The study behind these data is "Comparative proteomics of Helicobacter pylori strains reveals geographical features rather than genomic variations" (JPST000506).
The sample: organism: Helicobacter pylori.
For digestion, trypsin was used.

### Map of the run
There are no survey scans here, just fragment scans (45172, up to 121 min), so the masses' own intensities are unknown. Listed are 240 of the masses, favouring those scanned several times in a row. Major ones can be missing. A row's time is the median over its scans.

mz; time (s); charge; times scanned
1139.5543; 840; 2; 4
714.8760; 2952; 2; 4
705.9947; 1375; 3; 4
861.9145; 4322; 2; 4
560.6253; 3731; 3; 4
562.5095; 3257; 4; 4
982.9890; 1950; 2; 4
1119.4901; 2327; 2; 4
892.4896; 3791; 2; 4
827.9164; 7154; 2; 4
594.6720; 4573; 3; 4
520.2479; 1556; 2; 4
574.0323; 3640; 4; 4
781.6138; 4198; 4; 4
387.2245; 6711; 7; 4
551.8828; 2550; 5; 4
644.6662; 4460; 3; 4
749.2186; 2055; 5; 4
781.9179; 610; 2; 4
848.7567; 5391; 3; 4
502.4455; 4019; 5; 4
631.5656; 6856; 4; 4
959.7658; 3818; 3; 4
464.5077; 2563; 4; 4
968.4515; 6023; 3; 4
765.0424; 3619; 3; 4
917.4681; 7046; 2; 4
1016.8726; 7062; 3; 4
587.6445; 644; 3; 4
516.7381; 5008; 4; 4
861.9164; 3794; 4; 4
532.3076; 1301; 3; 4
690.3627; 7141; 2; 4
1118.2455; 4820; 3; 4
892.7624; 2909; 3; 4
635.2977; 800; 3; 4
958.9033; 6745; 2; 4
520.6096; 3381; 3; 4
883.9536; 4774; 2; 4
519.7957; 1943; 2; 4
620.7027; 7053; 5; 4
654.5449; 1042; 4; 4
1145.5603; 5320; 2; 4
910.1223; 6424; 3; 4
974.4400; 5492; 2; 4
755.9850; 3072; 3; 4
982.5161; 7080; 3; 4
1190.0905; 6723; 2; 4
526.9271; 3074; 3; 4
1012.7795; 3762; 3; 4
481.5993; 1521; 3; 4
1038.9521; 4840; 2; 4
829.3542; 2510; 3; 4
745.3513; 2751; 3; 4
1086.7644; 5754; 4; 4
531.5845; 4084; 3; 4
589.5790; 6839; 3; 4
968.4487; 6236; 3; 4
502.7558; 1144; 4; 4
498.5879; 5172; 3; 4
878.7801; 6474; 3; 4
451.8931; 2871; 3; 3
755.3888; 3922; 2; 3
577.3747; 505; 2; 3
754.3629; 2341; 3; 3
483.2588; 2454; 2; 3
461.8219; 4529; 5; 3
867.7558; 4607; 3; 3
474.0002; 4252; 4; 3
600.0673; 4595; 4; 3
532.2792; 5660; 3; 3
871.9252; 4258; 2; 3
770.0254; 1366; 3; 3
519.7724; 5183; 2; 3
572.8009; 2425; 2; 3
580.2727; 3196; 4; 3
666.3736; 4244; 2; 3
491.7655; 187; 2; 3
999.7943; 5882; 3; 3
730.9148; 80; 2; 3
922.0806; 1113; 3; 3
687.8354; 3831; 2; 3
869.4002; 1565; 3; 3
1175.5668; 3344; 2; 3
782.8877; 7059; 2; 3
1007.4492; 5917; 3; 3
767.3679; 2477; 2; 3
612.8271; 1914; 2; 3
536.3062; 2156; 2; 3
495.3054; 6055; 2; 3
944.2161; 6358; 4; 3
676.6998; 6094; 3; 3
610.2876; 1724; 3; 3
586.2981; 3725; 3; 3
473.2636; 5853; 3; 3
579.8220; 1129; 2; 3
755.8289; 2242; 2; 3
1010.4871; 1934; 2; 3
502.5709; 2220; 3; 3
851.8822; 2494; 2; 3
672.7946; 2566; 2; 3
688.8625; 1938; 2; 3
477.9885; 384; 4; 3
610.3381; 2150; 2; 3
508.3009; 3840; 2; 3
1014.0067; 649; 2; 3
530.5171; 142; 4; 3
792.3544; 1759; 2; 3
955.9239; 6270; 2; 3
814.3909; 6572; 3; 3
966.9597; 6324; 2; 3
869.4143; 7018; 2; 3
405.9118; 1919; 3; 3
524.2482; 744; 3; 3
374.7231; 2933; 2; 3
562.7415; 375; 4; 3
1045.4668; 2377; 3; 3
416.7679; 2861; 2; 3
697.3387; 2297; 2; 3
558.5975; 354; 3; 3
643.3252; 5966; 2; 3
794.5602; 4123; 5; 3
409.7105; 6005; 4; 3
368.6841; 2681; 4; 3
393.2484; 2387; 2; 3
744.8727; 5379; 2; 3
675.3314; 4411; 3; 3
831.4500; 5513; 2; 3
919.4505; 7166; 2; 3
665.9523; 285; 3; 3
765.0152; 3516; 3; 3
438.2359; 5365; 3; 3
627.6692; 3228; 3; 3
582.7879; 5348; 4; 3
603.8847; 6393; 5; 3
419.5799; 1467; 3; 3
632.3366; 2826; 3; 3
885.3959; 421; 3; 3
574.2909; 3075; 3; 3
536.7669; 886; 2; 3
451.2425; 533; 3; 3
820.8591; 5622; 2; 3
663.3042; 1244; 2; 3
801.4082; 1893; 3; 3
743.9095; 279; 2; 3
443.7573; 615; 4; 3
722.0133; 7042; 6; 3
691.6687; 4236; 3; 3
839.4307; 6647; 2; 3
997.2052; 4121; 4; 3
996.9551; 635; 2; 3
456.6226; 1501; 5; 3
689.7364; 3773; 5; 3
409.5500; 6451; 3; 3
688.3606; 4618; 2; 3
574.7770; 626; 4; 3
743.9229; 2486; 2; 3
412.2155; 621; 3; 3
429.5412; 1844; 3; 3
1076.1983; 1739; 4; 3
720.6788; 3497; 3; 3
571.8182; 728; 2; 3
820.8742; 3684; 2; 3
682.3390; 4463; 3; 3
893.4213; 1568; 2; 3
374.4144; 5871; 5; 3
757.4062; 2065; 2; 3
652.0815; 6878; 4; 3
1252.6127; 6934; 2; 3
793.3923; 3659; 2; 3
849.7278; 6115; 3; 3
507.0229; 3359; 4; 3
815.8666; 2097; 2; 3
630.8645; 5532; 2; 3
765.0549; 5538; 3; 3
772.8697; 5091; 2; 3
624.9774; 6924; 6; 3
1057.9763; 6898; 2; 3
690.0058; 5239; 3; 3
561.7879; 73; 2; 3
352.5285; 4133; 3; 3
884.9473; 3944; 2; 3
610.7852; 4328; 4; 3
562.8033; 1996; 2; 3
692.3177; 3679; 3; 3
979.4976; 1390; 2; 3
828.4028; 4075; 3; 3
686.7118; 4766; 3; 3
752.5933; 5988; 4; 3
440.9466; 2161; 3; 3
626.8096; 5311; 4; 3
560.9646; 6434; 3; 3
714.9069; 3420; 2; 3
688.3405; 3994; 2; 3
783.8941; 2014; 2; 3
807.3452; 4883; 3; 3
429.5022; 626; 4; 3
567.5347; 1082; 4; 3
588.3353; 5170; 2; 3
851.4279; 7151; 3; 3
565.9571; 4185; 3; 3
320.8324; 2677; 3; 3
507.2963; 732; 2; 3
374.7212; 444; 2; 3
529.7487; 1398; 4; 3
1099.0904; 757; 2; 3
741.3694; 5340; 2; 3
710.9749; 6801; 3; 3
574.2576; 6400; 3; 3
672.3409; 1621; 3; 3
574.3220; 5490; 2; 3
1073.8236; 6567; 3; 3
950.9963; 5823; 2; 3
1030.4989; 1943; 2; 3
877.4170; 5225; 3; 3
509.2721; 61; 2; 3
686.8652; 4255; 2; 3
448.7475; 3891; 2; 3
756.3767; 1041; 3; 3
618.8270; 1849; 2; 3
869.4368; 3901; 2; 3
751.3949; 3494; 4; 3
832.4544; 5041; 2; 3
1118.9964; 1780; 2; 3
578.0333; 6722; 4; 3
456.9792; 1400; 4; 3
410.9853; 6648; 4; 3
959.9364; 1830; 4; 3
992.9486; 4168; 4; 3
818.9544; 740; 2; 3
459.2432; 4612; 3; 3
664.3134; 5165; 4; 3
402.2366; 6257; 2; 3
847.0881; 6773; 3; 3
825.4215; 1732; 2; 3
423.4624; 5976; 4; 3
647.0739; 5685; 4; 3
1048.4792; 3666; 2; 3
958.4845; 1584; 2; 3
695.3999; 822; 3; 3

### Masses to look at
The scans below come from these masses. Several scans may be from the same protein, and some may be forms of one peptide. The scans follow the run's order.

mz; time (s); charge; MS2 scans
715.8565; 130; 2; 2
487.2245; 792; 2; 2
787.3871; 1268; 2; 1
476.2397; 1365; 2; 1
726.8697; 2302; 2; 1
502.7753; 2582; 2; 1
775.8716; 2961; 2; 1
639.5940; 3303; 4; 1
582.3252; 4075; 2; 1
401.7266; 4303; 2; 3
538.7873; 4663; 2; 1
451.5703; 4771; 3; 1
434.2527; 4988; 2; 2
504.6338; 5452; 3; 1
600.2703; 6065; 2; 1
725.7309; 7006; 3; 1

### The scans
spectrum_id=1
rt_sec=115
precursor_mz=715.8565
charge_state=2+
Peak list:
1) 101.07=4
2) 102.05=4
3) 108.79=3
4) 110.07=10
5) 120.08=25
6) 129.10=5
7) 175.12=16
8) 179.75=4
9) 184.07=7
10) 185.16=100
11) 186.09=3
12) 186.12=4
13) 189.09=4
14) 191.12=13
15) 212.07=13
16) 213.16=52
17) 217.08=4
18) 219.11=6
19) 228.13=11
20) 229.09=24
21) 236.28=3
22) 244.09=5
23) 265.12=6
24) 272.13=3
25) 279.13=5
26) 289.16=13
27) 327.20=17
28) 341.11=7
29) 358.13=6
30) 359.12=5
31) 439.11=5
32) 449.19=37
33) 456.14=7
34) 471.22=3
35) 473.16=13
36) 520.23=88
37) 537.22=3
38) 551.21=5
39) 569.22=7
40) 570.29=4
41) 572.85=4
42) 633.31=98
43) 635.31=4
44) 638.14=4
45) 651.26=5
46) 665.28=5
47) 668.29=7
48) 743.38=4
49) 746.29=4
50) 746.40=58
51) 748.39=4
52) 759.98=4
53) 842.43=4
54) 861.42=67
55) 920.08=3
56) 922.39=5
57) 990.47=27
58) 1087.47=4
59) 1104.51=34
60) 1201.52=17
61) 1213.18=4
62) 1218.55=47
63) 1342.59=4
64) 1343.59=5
Annotation: E immonium 102.05, y(1) 175.12, a(2) 185.16, b(2) 213.16, int(LN) 228.13, int(NN) 229.09, int(NE) 244.09, y(2)-17 272.13, y(2) 289.16, b(3) 327.20, int(NED-18) 341.11, int(NNE) 358.13, int(NED) 359.12, y(3) 449.19, int(LNNE) 471.22, int(NNED) 473.16, y(4) 520.23, b(5) 570.29, y(5) 633.31, b(6)-17 668.29, y(6) 746.40, y(7) 861.42, y(8) 990.47, y(9) 1104.51, y(10)-17 1201.52, y(10) 1218.55
Top candidate: VLNNEDILAC[+57.0215]NR
Confidence: very high, 99%

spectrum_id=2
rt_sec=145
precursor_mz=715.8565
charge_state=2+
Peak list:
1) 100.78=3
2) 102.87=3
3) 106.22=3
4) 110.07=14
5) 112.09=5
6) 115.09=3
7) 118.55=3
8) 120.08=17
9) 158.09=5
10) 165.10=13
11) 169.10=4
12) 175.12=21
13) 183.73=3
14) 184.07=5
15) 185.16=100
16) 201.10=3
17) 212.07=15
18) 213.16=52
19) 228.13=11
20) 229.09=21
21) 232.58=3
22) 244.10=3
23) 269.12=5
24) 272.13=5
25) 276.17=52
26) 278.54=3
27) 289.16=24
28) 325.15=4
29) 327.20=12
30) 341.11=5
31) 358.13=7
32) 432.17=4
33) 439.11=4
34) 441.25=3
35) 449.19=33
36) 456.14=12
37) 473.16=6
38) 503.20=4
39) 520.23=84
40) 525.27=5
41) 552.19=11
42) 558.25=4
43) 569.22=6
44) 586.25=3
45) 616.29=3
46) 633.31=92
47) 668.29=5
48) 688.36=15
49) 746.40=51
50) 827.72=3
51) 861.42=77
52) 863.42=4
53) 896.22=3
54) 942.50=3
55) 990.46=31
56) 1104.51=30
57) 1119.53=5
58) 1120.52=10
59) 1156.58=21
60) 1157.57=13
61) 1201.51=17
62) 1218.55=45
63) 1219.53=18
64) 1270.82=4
The same precursor as scan 1. Shared peaks include that scan's y(3), y(4), y(5), y(6), y(7), y(8), y(9) and y(10).
Annotation: R-17 immonium 112.09, y(1)-17 158.09, y(1) 175.12, a(2) 185.16, int(NN-28) 201.10, b(2) 213.16, int(LN) 228.13, int(NN) 229.09, y(2)-17 272.13, y(2) 289.16, b(3) 327.20, int(NNE) 358.13, y(3)-17 432.17, b(4) 441.25, y(3) 449.19, int(NNED) 473.16, y(4)-17 503.20, y(4) 520.23, y(5)-17 616.29, y(5) 633.31, b(6)-17 668.29, y(6) 746.40, y(7) 861.42, y(8) 990.46, y(9) 1104.51, y(10)-17 1201.51, y(10) 1218.55
Top candidate: VLNNEDILAC[+57.0215]NR
Confidence: very high, 99%

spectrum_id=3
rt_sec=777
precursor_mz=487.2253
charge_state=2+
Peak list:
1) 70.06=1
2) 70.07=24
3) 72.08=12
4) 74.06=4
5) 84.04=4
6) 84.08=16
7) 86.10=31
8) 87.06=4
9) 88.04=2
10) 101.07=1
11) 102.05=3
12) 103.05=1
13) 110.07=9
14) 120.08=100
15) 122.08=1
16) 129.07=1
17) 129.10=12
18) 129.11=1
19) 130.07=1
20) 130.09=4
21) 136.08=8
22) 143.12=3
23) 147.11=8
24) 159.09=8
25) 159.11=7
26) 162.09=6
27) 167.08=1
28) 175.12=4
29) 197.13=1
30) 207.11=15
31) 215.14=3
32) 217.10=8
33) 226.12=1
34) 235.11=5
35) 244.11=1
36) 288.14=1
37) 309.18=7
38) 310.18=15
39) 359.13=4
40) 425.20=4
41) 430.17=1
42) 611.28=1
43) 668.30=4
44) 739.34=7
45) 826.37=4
Annotation: K-17 immonium 84.08, D immonium 88.04, int(AG-28) 101.07, F immonium 120.08, int(AG) 129.07, y(1)-18 129.10, y(1)-17 130.09, Y immonium 136.08, y(1) 147.11, W immonium 159.09, a(2) 207.11, b(2)-18 217.10, b(2) 235.11, int(GW) 244.11, b(3)-18 288.14, y(2) 310.18, int(GWD) 359.13, y(3) 425.20, int(AGWD) 430.17, y(4) 611.28, y(5) 668.30, y(6) 739.34, y(7) 826.37
Top candidate: FSAGWDYK
Confidence: very high, 99%

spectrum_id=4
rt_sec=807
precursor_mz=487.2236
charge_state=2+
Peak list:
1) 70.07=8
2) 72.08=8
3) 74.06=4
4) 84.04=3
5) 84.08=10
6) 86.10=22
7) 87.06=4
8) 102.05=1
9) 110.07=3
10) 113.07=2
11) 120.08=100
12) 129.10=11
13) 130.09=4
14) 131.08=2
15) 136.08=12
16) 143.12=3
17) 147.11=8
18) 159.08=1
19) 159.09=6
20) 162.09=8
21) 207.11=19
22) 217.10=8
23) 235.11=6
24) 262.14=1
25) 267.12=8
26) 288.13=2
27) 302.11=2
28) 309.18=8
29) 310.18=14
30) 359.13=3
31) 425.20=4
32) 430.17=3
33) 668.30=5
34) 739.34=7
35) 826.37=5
The same precursor as scan 3. Recurring here: scan 3's b(2), y(1), y(2), y(3), y(5), y(6) and y(7).
Annotation: K-17 immonium 84.08, F immonium 120.08, y(1)-18 129.10, y(1)-17 130.09, int(SA-28) 131.08, Y immonium 136.08, y(1) 147.11, int(SA) 159.08, W immonium 159.09, a(2) 207.11, b(2)-18 217.10, b(2) 235.11, b(3)-18 288.13, int(WD) 302.11, y(2) 310.18, int(GWD) 359.13, y(3) 425.20, int(AGWD) 430.17, y(5) 668.30, y(6) 739.34, y(7) 826.37
Top candidate: FSAGWDYK
Confidence: very high, 99%

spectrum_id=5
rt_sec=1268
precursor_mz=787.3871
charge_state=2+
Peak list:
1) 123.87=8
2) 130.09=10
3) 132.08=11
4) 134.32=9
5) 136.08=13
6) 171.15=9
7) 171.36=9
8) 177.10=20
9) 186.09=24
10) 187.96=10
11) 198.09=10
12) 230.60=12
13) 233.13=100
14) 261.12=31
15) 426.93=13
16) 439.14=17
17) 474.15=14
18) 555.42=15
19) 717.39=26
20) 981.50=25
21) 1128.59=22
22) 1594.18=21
Annotation: y(1)-17 130.09, Y immonium 136.08, b(2) 186.09, y(6) 717.39, y(8) 981.50, y(9) 1128.59
Top candidate: ANPYFYTTQNNLK
Confidence: high, 90%

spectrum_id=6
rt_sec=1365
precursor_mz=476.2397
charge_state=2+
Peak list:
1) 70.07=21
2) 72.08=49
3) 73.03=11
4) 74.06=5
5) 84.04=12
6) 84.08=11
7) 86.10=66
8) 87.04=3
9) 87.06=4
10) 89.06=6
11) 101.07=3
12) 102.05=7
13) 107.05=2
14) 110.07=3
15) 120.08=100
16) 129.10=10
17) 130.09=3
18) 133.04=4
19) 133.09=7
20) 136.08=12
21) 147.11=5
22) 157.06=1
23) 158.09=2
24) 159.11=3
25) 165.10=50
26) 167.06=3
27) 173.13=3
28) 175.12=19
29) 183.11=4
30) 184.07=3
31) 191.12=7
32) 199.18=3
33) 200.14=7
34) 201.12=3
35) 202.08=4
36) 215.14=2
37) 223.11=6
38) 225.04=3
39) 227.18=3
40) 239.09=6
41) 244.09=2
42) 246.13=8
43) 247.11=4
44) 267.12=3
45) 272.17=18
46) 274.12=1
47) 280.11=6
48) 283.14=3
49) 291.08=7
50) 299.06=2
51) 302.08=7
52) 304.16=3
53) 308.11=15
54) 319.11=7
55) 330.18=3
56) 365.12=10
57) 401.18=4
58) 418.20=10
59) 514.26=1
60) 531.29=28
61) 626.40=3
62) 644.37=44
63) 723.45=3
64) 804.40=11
Annotation: E-18 immonium 84.04, L/I immonium 86.10, N immonium 87.06, E immonium 102.05, F immonium 120.08, C(cam) immonium 133.04, y(1)-17 158.09, y(1) 175.12, int(LL-28) 199.18, int(LL) 227.18, int(NE) 244.09, int(C[+57.0215]L-28) 246.13, int(C[+57.0215]L) 274.12, a(2) 280.11, y(2) 304.16, b(2) 308.11, y(3)-17 401.18, y(3) 418.20, y(4)-17 514.26, y(4) 531.29, y(5) 644.37, y(6) 804.40
Top candidate: FC[+57.0215]LLNER
Confidence: very high, 99%

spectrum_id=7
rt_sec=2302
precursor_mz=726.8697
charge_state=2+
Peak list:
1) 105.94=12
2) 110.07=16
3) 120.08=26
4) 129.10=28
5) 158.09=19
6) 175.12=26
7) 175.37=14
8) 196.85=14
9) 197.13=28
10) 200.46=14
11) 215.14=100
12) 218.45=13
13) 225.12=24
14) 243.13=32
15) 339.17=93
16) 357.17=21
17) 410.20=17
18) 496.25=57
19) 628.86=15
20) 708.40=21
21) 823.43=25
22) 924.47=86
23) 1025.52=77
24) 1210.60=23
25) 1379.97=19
Annotation: y(1)-17 158.09, y(1) 175.12, a(2) 215.14, b(2)-18 225.12, b(2) 243.13, b(3)-18 339.17, b(3) 357.17, b(4)-18 410.20, y(4) 496.25, y(6) 708.40, y(7) 823.43, y(8) 924.47, y(9) 1025.52, y(11) 1210.60
Top candidate: EINATTDIVASYR
Confidence: very high, 99%

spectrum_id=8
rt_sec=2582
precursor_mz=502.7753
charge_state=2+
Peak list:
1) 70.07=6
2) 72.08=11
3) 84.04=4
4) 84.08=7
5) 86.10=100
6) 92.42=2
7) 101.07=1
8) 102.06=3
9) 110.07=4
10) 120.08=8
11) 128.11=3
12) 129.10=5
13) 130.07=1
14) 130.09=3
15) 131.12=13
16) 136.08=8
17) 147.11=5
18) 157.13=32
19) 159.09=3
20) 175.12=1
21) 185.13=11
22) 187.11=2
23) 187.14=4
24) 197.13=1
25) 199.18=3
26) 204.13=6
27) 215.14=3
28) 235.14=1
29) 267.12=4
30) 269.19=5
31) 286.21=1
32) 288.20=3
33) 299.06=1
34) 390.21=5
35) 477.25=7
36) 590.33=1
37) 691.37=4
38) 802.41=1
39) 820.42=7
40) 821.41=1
Annotation: E-18 immonium 84.04, K-17 immonium 84.08, L/I immonium 86.10, E immonium 102.06, y(1)-18 129.10, y(1)-17 130.09, y(1) 147.11, a(2) 157.13, W immonium 159.09, b(2) 185.13, y(2)-17 187.11, int(TL-28) 187.14, int(TL-18) 197.13, y(2) 204.13, int(TL) 215.14, y(3) 390.21, y(4) 477.25, y(5) 590.33, y(6) 691.37, y(7)-18 802.41, y(7) 820.42
Top candidate: ALETLSWGK
Confidence: very high, 99%

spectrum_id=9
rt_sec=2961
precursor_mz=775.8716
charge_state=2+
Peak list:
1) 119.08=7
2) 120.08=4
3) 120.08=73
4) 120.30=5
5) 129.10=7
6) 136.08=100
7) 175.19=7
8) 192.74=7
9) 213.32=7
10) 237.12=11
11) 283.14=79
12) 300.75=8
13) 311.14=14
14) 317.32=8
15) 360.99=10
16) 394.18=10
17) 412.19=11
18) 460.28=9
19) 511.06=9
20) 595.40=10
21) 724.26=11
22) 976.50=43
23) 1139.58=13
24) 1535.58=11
Annotation: F immonium 120.08, y(1)-18 129.10, Y immonium 136.08, a(2) 283.14, b(2) 311.14, b(3)-18 394.18, b(3) 412.19, y(4) 460.28, y(10) 976.50
Top candidate: FYTYSGETAAEALK
Confidence: high, 90%

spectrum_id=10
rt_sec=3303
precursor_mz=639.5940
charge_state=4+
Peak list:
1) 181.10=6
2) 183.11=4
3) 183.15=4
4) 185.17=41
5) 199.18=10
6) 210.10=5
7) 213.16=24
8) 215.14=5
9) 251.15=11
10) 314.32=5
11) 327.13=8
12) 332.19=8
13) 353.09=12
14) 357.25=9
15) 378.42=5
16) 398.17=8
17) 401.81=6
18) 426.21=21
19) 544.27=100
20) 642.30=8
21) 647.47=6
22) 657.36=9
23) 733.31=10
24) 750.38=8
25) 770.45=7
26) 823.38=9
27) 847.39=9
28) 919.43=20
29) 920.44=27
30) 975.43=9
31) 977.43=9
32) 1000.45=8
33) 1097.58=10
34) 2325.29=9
Annotation: a(2) 185.17, b(2) 213.16, int(PDN) 327.13, y(3) 332.19, int(PDNA) 398.17, y(5) 544.27, y(6) 657.36, y(7) 770.45, b(9) 1097.58
Top candidate: VLVERLEEEN[+0.9840]KTSSGIIIPDNAK
Confidence: high, 90%

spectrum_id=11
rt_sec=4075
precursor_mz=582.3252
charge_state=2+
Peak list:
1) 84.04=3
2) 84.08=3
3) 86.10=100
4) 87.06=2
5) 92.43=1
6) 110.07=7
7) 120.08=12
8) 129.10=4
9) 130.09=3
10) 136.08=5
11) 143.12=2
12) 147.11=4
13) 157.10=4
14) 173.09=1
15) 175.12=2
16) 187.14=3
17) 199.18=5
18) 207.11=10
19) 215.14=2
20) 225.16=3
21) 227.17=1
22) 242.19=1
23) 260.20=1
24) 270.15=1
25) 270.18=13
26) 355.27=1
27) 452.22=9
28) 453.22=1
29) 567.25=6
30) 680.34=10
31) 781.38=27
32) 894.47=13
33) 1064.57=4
Annotation: L/I immonium 86.10, N immonium 87.06, a(2) 129.10, Y immonium 136.08, b(2) 157.10, y(1) 175.12, int(IT-28) 187.14, int(II-28) 199.18, int(IT) 215.14, int(II) 227.17, a(3) 242.19, b(3) 270.18, y(3) 452.22, y(4) 567.25, y(5) 680.34, y(6) 781.38, y(7) 894.47, y(9) 1064.57
Top candidate: VGIITLDNYR
Confidence: very high, 99%

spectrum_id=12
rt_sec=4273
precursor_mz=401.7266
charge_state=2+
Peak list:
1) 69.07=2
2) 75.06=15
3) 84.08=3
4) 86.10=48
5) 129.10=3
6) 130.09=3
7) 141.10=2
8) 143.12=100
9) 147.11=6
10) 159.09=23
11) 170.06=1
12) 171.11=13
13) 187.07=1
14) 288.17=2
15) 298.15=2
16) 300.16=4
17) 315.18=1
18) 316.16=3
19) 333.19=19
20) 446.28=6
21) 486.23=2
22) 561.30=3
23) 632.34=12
Annotation: K-17 immonium 84.08, L/I immonium 86.10, y(1)-18 129.10, y(1)-17 130.09, a(2) 143.12, y(1) 147.11, W immonium 159.09, b(2) 171.11, int(AD) 187.07, int(IAD) 300.16, y(2)-18 315.18, y(2)-17 316.16, y(2) 333.19, y(3) 446.28, int(ADIW) 486.23, y(4) 561.30, y(5) 632.34
Top candidate: GIADIWK
Confidence: very high, 99%

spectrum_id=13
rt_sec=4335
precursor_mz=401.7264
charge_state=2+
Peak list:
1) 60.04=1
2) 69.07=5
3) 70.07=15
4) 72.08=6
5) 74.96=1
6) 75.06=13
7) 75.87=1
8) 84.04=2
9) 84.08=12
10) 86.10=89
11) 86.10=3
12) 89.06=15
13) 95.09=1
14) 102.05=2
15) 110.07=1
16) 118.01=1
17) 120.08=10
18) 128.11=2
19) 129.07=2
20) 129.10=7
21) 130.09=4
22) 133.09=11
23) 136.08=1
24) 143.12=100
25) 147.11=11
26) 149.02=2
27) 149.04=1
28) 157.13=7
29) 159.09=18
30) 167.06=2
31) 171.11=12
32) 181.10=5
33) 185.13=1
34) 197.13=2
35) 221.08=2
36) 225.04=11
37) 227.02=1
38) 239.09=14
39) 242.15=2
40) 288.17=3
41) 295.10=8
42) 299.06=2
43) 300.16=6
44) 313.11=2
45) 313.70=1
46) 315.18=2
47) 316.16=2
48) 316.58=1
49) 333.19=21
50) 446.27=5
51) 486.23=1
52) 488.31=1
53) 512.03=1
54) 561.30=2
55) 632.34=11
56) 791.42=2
The same precursor as scan 12. Recurring here: that scan's b(2), y(1), y(2), y(3), y(4) and y(5).
Annotation: K-17 immonium 84.08, L/I immonium 86.10, y(1)-18 129.10, y(1)-17 130.09, a(2) 143.12, y(1) 147.11, int(IA-28) 157.13, W immonium 159.09, b(2) 171.11, int(IA) 185.13, b(3) 242.15, int(IAD) 300.16, y(2)-18 315.18, y(2)-17 316.16, y(2) 333.19, y(3) 446.27, int(ADIW) 486.23, y(4) 561.30, y(5) 632.34
Top candidate: GIADIWK
Confidence: very high, 98%

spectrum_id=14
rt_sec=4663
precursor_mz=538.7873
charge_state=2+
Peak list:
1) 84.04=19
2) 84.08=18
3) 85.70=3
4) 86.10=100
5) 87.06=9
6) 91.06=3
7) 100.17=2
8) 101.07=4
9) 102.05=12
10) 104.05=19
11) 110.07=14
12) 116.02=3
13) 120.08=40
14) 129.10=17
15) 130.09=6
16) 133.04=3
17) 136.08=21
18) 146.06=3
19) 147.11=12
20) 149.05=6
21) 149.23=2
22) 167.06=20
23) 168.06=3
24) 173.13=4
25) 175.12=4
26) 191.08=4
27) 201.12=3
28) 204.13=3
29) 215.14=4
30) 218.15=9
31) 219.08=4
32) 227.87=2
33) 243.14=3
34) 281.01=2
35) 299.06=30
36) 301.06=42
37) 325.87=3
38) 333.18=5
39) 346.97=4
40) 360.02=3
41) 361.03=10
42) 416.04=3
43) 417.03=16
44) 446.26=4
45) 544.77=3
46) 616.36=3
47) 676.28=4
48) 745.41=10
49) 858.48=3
Annotation: E-18 immonium 84.04, K-17 immonium 84.08, L/I immonium 86.10, E immonium 102.05, M immonium 104.05, y(1)-18 129.10, y(1)-17 130.09, y(1) 147.11, a(2) 191.08, y(2)-17 201.12, y(2) 218.15, b(2) 219.08, y(3) 333.18, y(4) 446.26, y(6) 616.36, y(7) 745.41, y(8) 858.48
Top candidate: MSIEAVIDAK
Confidence: very high, 99%

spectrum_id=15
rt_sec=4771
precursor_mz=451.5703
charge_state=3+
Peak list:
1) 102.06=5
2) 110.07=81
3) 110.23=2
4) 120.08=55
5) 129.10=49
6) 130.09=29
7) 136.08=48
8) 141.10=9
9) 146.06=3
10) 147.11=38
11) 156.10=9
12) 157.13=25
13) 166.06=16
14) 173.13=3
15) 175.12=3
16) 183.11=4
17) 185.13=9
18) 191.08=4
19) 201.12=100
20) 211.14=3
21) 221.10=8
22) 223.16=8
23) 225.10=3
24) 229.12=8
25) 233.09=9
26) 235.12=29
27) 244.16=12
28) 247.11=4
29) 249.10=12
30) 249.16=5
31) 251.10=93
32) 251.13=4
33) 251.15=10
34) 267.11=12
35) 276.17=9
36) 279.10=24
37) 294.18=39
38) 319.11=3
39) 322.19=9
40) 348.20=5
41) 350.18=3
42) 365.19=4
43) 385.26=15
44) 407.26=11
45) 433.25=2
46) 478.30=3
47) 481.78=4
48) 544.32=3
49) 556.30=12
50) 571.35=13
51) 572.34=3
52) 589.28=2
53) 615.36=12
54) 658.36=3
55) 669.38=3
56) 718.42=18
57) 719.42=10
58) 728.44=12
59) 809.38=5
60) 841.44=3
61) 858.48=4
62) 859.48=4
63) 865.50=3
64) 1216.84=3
Annotation: E immonium 102.06, H immonium 110.07, F immonium 120.08, y(1)-18 129.10, y(1)-17 130.09, y(1) 147.11, a(2) 201.12, b(2) 229.12, y(2)-18 276.17, y(2) 294.18, int(LNH) 365.19, y(3) 407.26, y(4) 544.32, y(5) 658.36, b(7) 809.38, y(7) 858.48, y(7)+i 859.48
Top candidate: DIEHSLNHLFK
Confidence: very high, 99%
Probably mixed in: DYLPHIHAIFK, charge 3, m/z 451.92; its peaks: b(2) 279.10, y(4) 478.30, y(5) 615.36, y(6) 728.44, y(7) 865.50

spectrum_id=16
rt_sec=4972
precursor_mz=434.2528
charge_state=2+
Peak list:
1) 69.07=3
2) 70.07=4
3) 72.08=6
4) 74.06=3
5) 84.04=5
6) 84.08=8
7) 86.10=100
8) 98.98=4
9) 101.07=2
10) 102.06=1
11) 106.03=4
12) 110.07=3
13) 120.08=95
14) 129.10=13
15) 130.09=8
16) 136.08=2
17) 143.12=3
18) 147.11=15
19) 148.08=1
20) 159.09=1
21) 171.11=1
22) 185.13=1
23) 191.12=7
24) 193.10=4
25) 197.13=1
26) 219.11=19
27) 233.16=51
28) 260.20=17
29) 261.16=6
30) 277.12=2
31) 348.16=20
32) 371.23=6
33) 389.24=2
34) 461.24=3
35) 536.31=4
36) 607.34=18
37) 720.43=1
Annotation: E-18 immonium 84.04, K-17 immonium 84.08, L/I immonium 86.10, E immonium 102.06, F immonium 120.08, y(1)-18 129.10, y(1)-17 130.09, y(1) 147.11, int(IA) 185.13, int(AF-28) 191.12, int(AF) 219.11, a(2) 233.16, y(2) 260.20, b(2) 261.16, int(FE) 277.12, int(AFE) 348.16, y(3)-18 371.23, y(3) 389.24, int(IAFE) 461.24, y(4) 536.31, y(5) 607.34, y(6) 720.43
Top candidate: FIAFEIK
Confidence: very high, 99%

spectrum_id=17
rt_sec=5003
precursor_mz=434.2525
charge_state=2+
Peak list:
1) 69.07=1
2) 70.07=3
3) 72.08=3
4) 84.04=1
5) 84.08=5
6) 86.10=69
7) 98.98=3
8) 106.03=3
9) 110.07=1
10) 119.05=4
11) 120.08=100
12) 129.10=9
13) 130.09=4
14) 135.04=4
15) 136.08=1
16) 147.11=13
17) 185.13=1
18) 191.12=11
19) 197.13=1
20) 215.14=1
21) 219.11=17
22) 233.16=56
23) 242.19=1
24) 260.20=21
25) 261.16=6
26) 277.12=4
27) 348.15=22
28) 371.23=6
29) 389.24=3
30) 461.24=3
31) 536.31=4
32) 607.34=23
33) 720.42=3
The same precursor as scan 16. The peaks in common include scan 16's b(2), y(1), y(2), y(3), y(4), y(5) and y(6).
Annotation: E-18 immonium 84.04, K-17 immonium 84.08, L/I immonium 86.10, F immonium 120.08, y(1)-18 129.10, y(1)-17 130.09, y(1) 147.11, int(IA) 185.13, int(AF-28) 191.12, int(AF) 219.11, a(2) 233.16, y(2)-18 242.19, y(2) 260.20, b(2) 261.16, int(FE) 277.12, int(AFE) 348.15, y(3)-18 371.23, y(3) 389.24, int(IAFE) 461.24, y(4) 536.31, y(5) 607.34, y(6) 720.42
Top candidate: FIAFEIK
Confidence: very high, 99%

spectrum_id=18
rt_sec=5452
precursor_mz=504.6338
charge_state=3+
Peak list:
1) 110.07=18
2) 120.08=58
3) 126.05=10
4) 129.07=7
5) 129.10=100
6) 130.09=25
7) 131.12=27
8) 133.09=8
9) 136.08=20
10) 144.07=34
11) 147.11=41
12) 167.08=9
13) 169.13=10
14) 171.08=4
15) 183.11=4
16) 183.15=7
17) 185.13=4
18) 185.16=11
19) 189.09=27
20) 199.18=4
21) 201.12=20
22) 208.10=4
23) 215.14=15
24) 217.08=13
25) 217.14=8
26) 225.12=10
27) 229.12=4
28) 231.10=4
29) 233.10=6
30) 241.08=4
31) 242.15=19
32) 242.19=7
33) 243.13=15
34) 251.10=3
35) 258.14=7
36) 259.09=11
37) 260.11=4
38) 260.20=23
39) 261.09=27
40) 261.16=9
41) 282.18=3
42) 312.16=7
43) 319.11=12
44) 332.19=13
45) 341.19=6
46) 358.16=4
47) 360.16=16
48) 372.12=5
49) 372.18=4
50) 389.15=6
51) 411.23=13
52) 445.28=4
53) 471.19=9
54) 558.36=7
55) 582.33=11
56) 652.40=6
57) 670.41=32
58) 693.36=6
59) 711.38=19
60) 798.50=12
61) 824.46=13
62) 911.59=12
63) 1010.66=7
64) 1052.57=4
Annotation: y(1)-18 129.10, y(1)-17 130.09, y(1) 147.11, b(2)-17 225.12, b(2) 242.15, y(2)-18 242.19, y(2) 260.20, int(PLA) 282.18, int(MEV) 360.16, int(QME) 389.15, y(6)-18 652.40, y(6) 670.41, y(7) 798.50, y(8) 911.59, y(9) 1010.66
Top candidate: IQMEVIKPLAELK
Confidence: very high, 99%

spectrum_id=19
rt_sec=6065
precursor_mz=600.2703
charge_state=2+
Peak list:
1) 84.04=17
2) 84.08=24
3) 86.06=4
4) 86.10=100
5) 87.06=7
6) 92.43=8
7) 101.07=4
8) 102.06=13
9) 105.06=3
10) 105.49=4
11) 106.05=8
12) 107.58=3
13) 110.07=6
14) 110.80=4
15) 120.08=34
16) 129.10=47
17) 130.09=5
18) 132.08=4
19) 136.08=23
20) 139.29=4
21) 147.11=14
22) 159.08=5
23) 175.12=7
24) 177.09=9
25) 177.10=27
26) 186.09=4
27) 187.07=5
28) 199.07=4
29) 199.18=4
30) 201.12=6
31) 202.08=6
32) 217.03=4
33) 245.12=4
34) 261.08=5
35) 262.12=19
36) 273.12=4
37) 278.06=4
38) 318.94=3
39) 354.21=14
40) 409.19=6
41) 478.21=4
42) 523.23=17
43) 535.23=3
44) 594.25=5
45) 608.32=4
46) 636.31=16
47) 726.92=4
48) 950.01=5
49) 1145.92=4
Annotation: E-18 immonium 84.04, L/I immonium 86.10, N immonium 87.06, E immonium 102.06, y(1) 106.05, F immonium 120.08, y(2)-18 159.08, y(2) 177.09, a(1) 177.10, int(GGA) 186.09, int(GE) 187.07, int(SGG) 202.08, b(2) 262.12, y(4)-18 273.12, b(3) 409.19, b(4) 523.23, a(5) 608.32, b(5) 636.31
Top candidate: [+57.0215]-FGFNIGESGGAS
Confidence: moderate, 75%

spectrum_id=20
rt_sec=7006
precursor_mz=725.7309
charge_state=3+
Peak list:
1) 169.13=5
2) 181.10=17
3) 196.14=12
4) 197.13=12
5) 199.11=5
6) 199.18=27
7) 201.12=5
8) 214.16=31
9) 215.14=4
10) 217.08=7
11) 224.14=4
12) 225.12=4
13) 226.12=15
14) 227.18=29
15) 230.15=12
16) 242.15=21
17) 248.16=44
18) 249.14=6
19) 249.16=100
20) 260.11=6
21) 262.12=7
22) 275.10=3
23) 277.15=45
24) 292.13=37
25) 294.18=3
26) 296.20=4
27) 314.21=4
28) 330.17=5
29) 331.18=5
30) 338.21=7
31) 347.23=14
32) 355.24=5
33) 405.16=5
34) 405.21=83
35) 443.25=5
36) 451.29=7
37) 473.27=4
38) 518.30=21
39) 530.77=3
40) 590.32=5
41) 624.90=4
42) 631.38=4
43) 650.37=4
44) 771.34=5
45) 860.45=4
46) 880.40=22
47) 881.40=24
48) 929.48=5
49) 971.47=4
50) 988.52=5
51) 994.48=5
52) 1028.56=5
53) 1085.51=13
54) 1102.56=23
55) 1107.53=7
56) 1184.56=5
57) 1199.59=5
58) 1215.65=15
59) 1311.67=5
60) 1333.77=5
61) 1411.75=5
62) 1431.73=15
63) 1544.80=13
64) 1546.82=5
Annotation: int(IL-28) 199.18, int(LS) 201.12, int(QI-28) 214.16, int(SE) 217.08, int(IL) 227.18, y(2)-18 230.15, int(QI) 242.15, y(2) 248.16, a(2) 249.16, b(2) 277.15, int(YQ) 292.13, int(LLS-18) 296.20, int(LLS) 314.21, int(LSE) 330.17, y(3) 347.23, int(QIL) 355.24, b(3) 405.21, int(LLSE) 443.25, b(4) 518.30, y(5) 590.32, b(5) 631.38, y(7) 860.45, y(8) 988.52, y(9) 1102.56, y(10) 1215.65, b(12)-18 1411.75, y(12) 1431.73, y(13) 1544.80
Top candidate: IYQILLSELNQNRNEVTK
Confidence: very high, 99%

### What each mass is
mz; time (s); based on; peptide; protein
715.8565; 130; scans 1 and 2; VLNNEDILAC[+57.0215]NR; Uncharacterized protein (A0A0D3RKV4)
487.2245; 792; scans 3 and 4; FSAGWDYK; Uncharacterized protein (A0A0D3RKV4)
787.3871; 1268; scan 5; ANPYFYTTQNNLK; Ferrochelatase (A0ABD7CCV2)
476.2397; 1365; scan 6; FC[+57.0215]LLNER; Ferrochelatase (A0ABD7CCV2)
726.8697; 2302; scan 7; EINATTDIVASYR; repB
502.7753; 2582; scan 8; ALETLSWGK; Ferrochelatase (A0ABD7CCV2)
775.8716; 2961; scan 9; FYTYSGETAAEALK; flhF
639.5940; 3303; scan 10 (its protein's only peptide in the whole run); VLVERLEEEN[+0.9840]KTSSGIIIPDNAK; groES (rests on one peptide)
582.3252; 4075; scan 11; VGIITLDNYR; flhF
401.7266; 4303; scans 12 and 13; GIADIWK; Sodium:calcium antiporter (A0A1V3ANK7)
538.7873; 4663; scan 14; MSIEAVIDAK; flhF
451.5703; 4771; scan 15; DIEHSLNHLFK; Ferrochelatase (A0ABD7CCV2)
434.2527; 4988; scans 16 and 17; FIAFEIK; Uncharacterized protein (A0A0D3RKV4)
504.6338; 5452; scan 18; IQMEVIKPLAELK; repB
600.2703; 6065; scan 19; [+57.0215]-FGFNIGESGGAS (uncertain); Sodium:calcium antiporter (A0A1V3ANK7), if the peptide is right
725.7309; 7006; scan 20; IYQILLSELNQNRNEVTK; repB

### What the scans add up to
- Scans 1, 2, 3, 4, 16 and 17: 3 peptides of Uncharacterized protein (A0A0D3RKV4). These scans cover residues 75-86, 94-101 and 161-167 of its 269 residues.
- Scans 5, 6, 8 and 15: 4 peptides of Ferrochelatase (HGK51_04890, A0ABD7CCV2). These scans cover residues 80-97, 262-270 and 286-298 of its 335 residues.
- Scans 7, 18 and 20: 3 peptides of RepB (repB, A0A649Z3I4). These scans cover residues 180-197, 229-241 and 276-288 of its 404 residues.
- Scans 9, 11 and 14: 3 peptides of Flagellar biosynthesis protein FlhF (flhF, O25679). These scans cover residues 4-17, 290-299 and 315-324 of its 459 residues.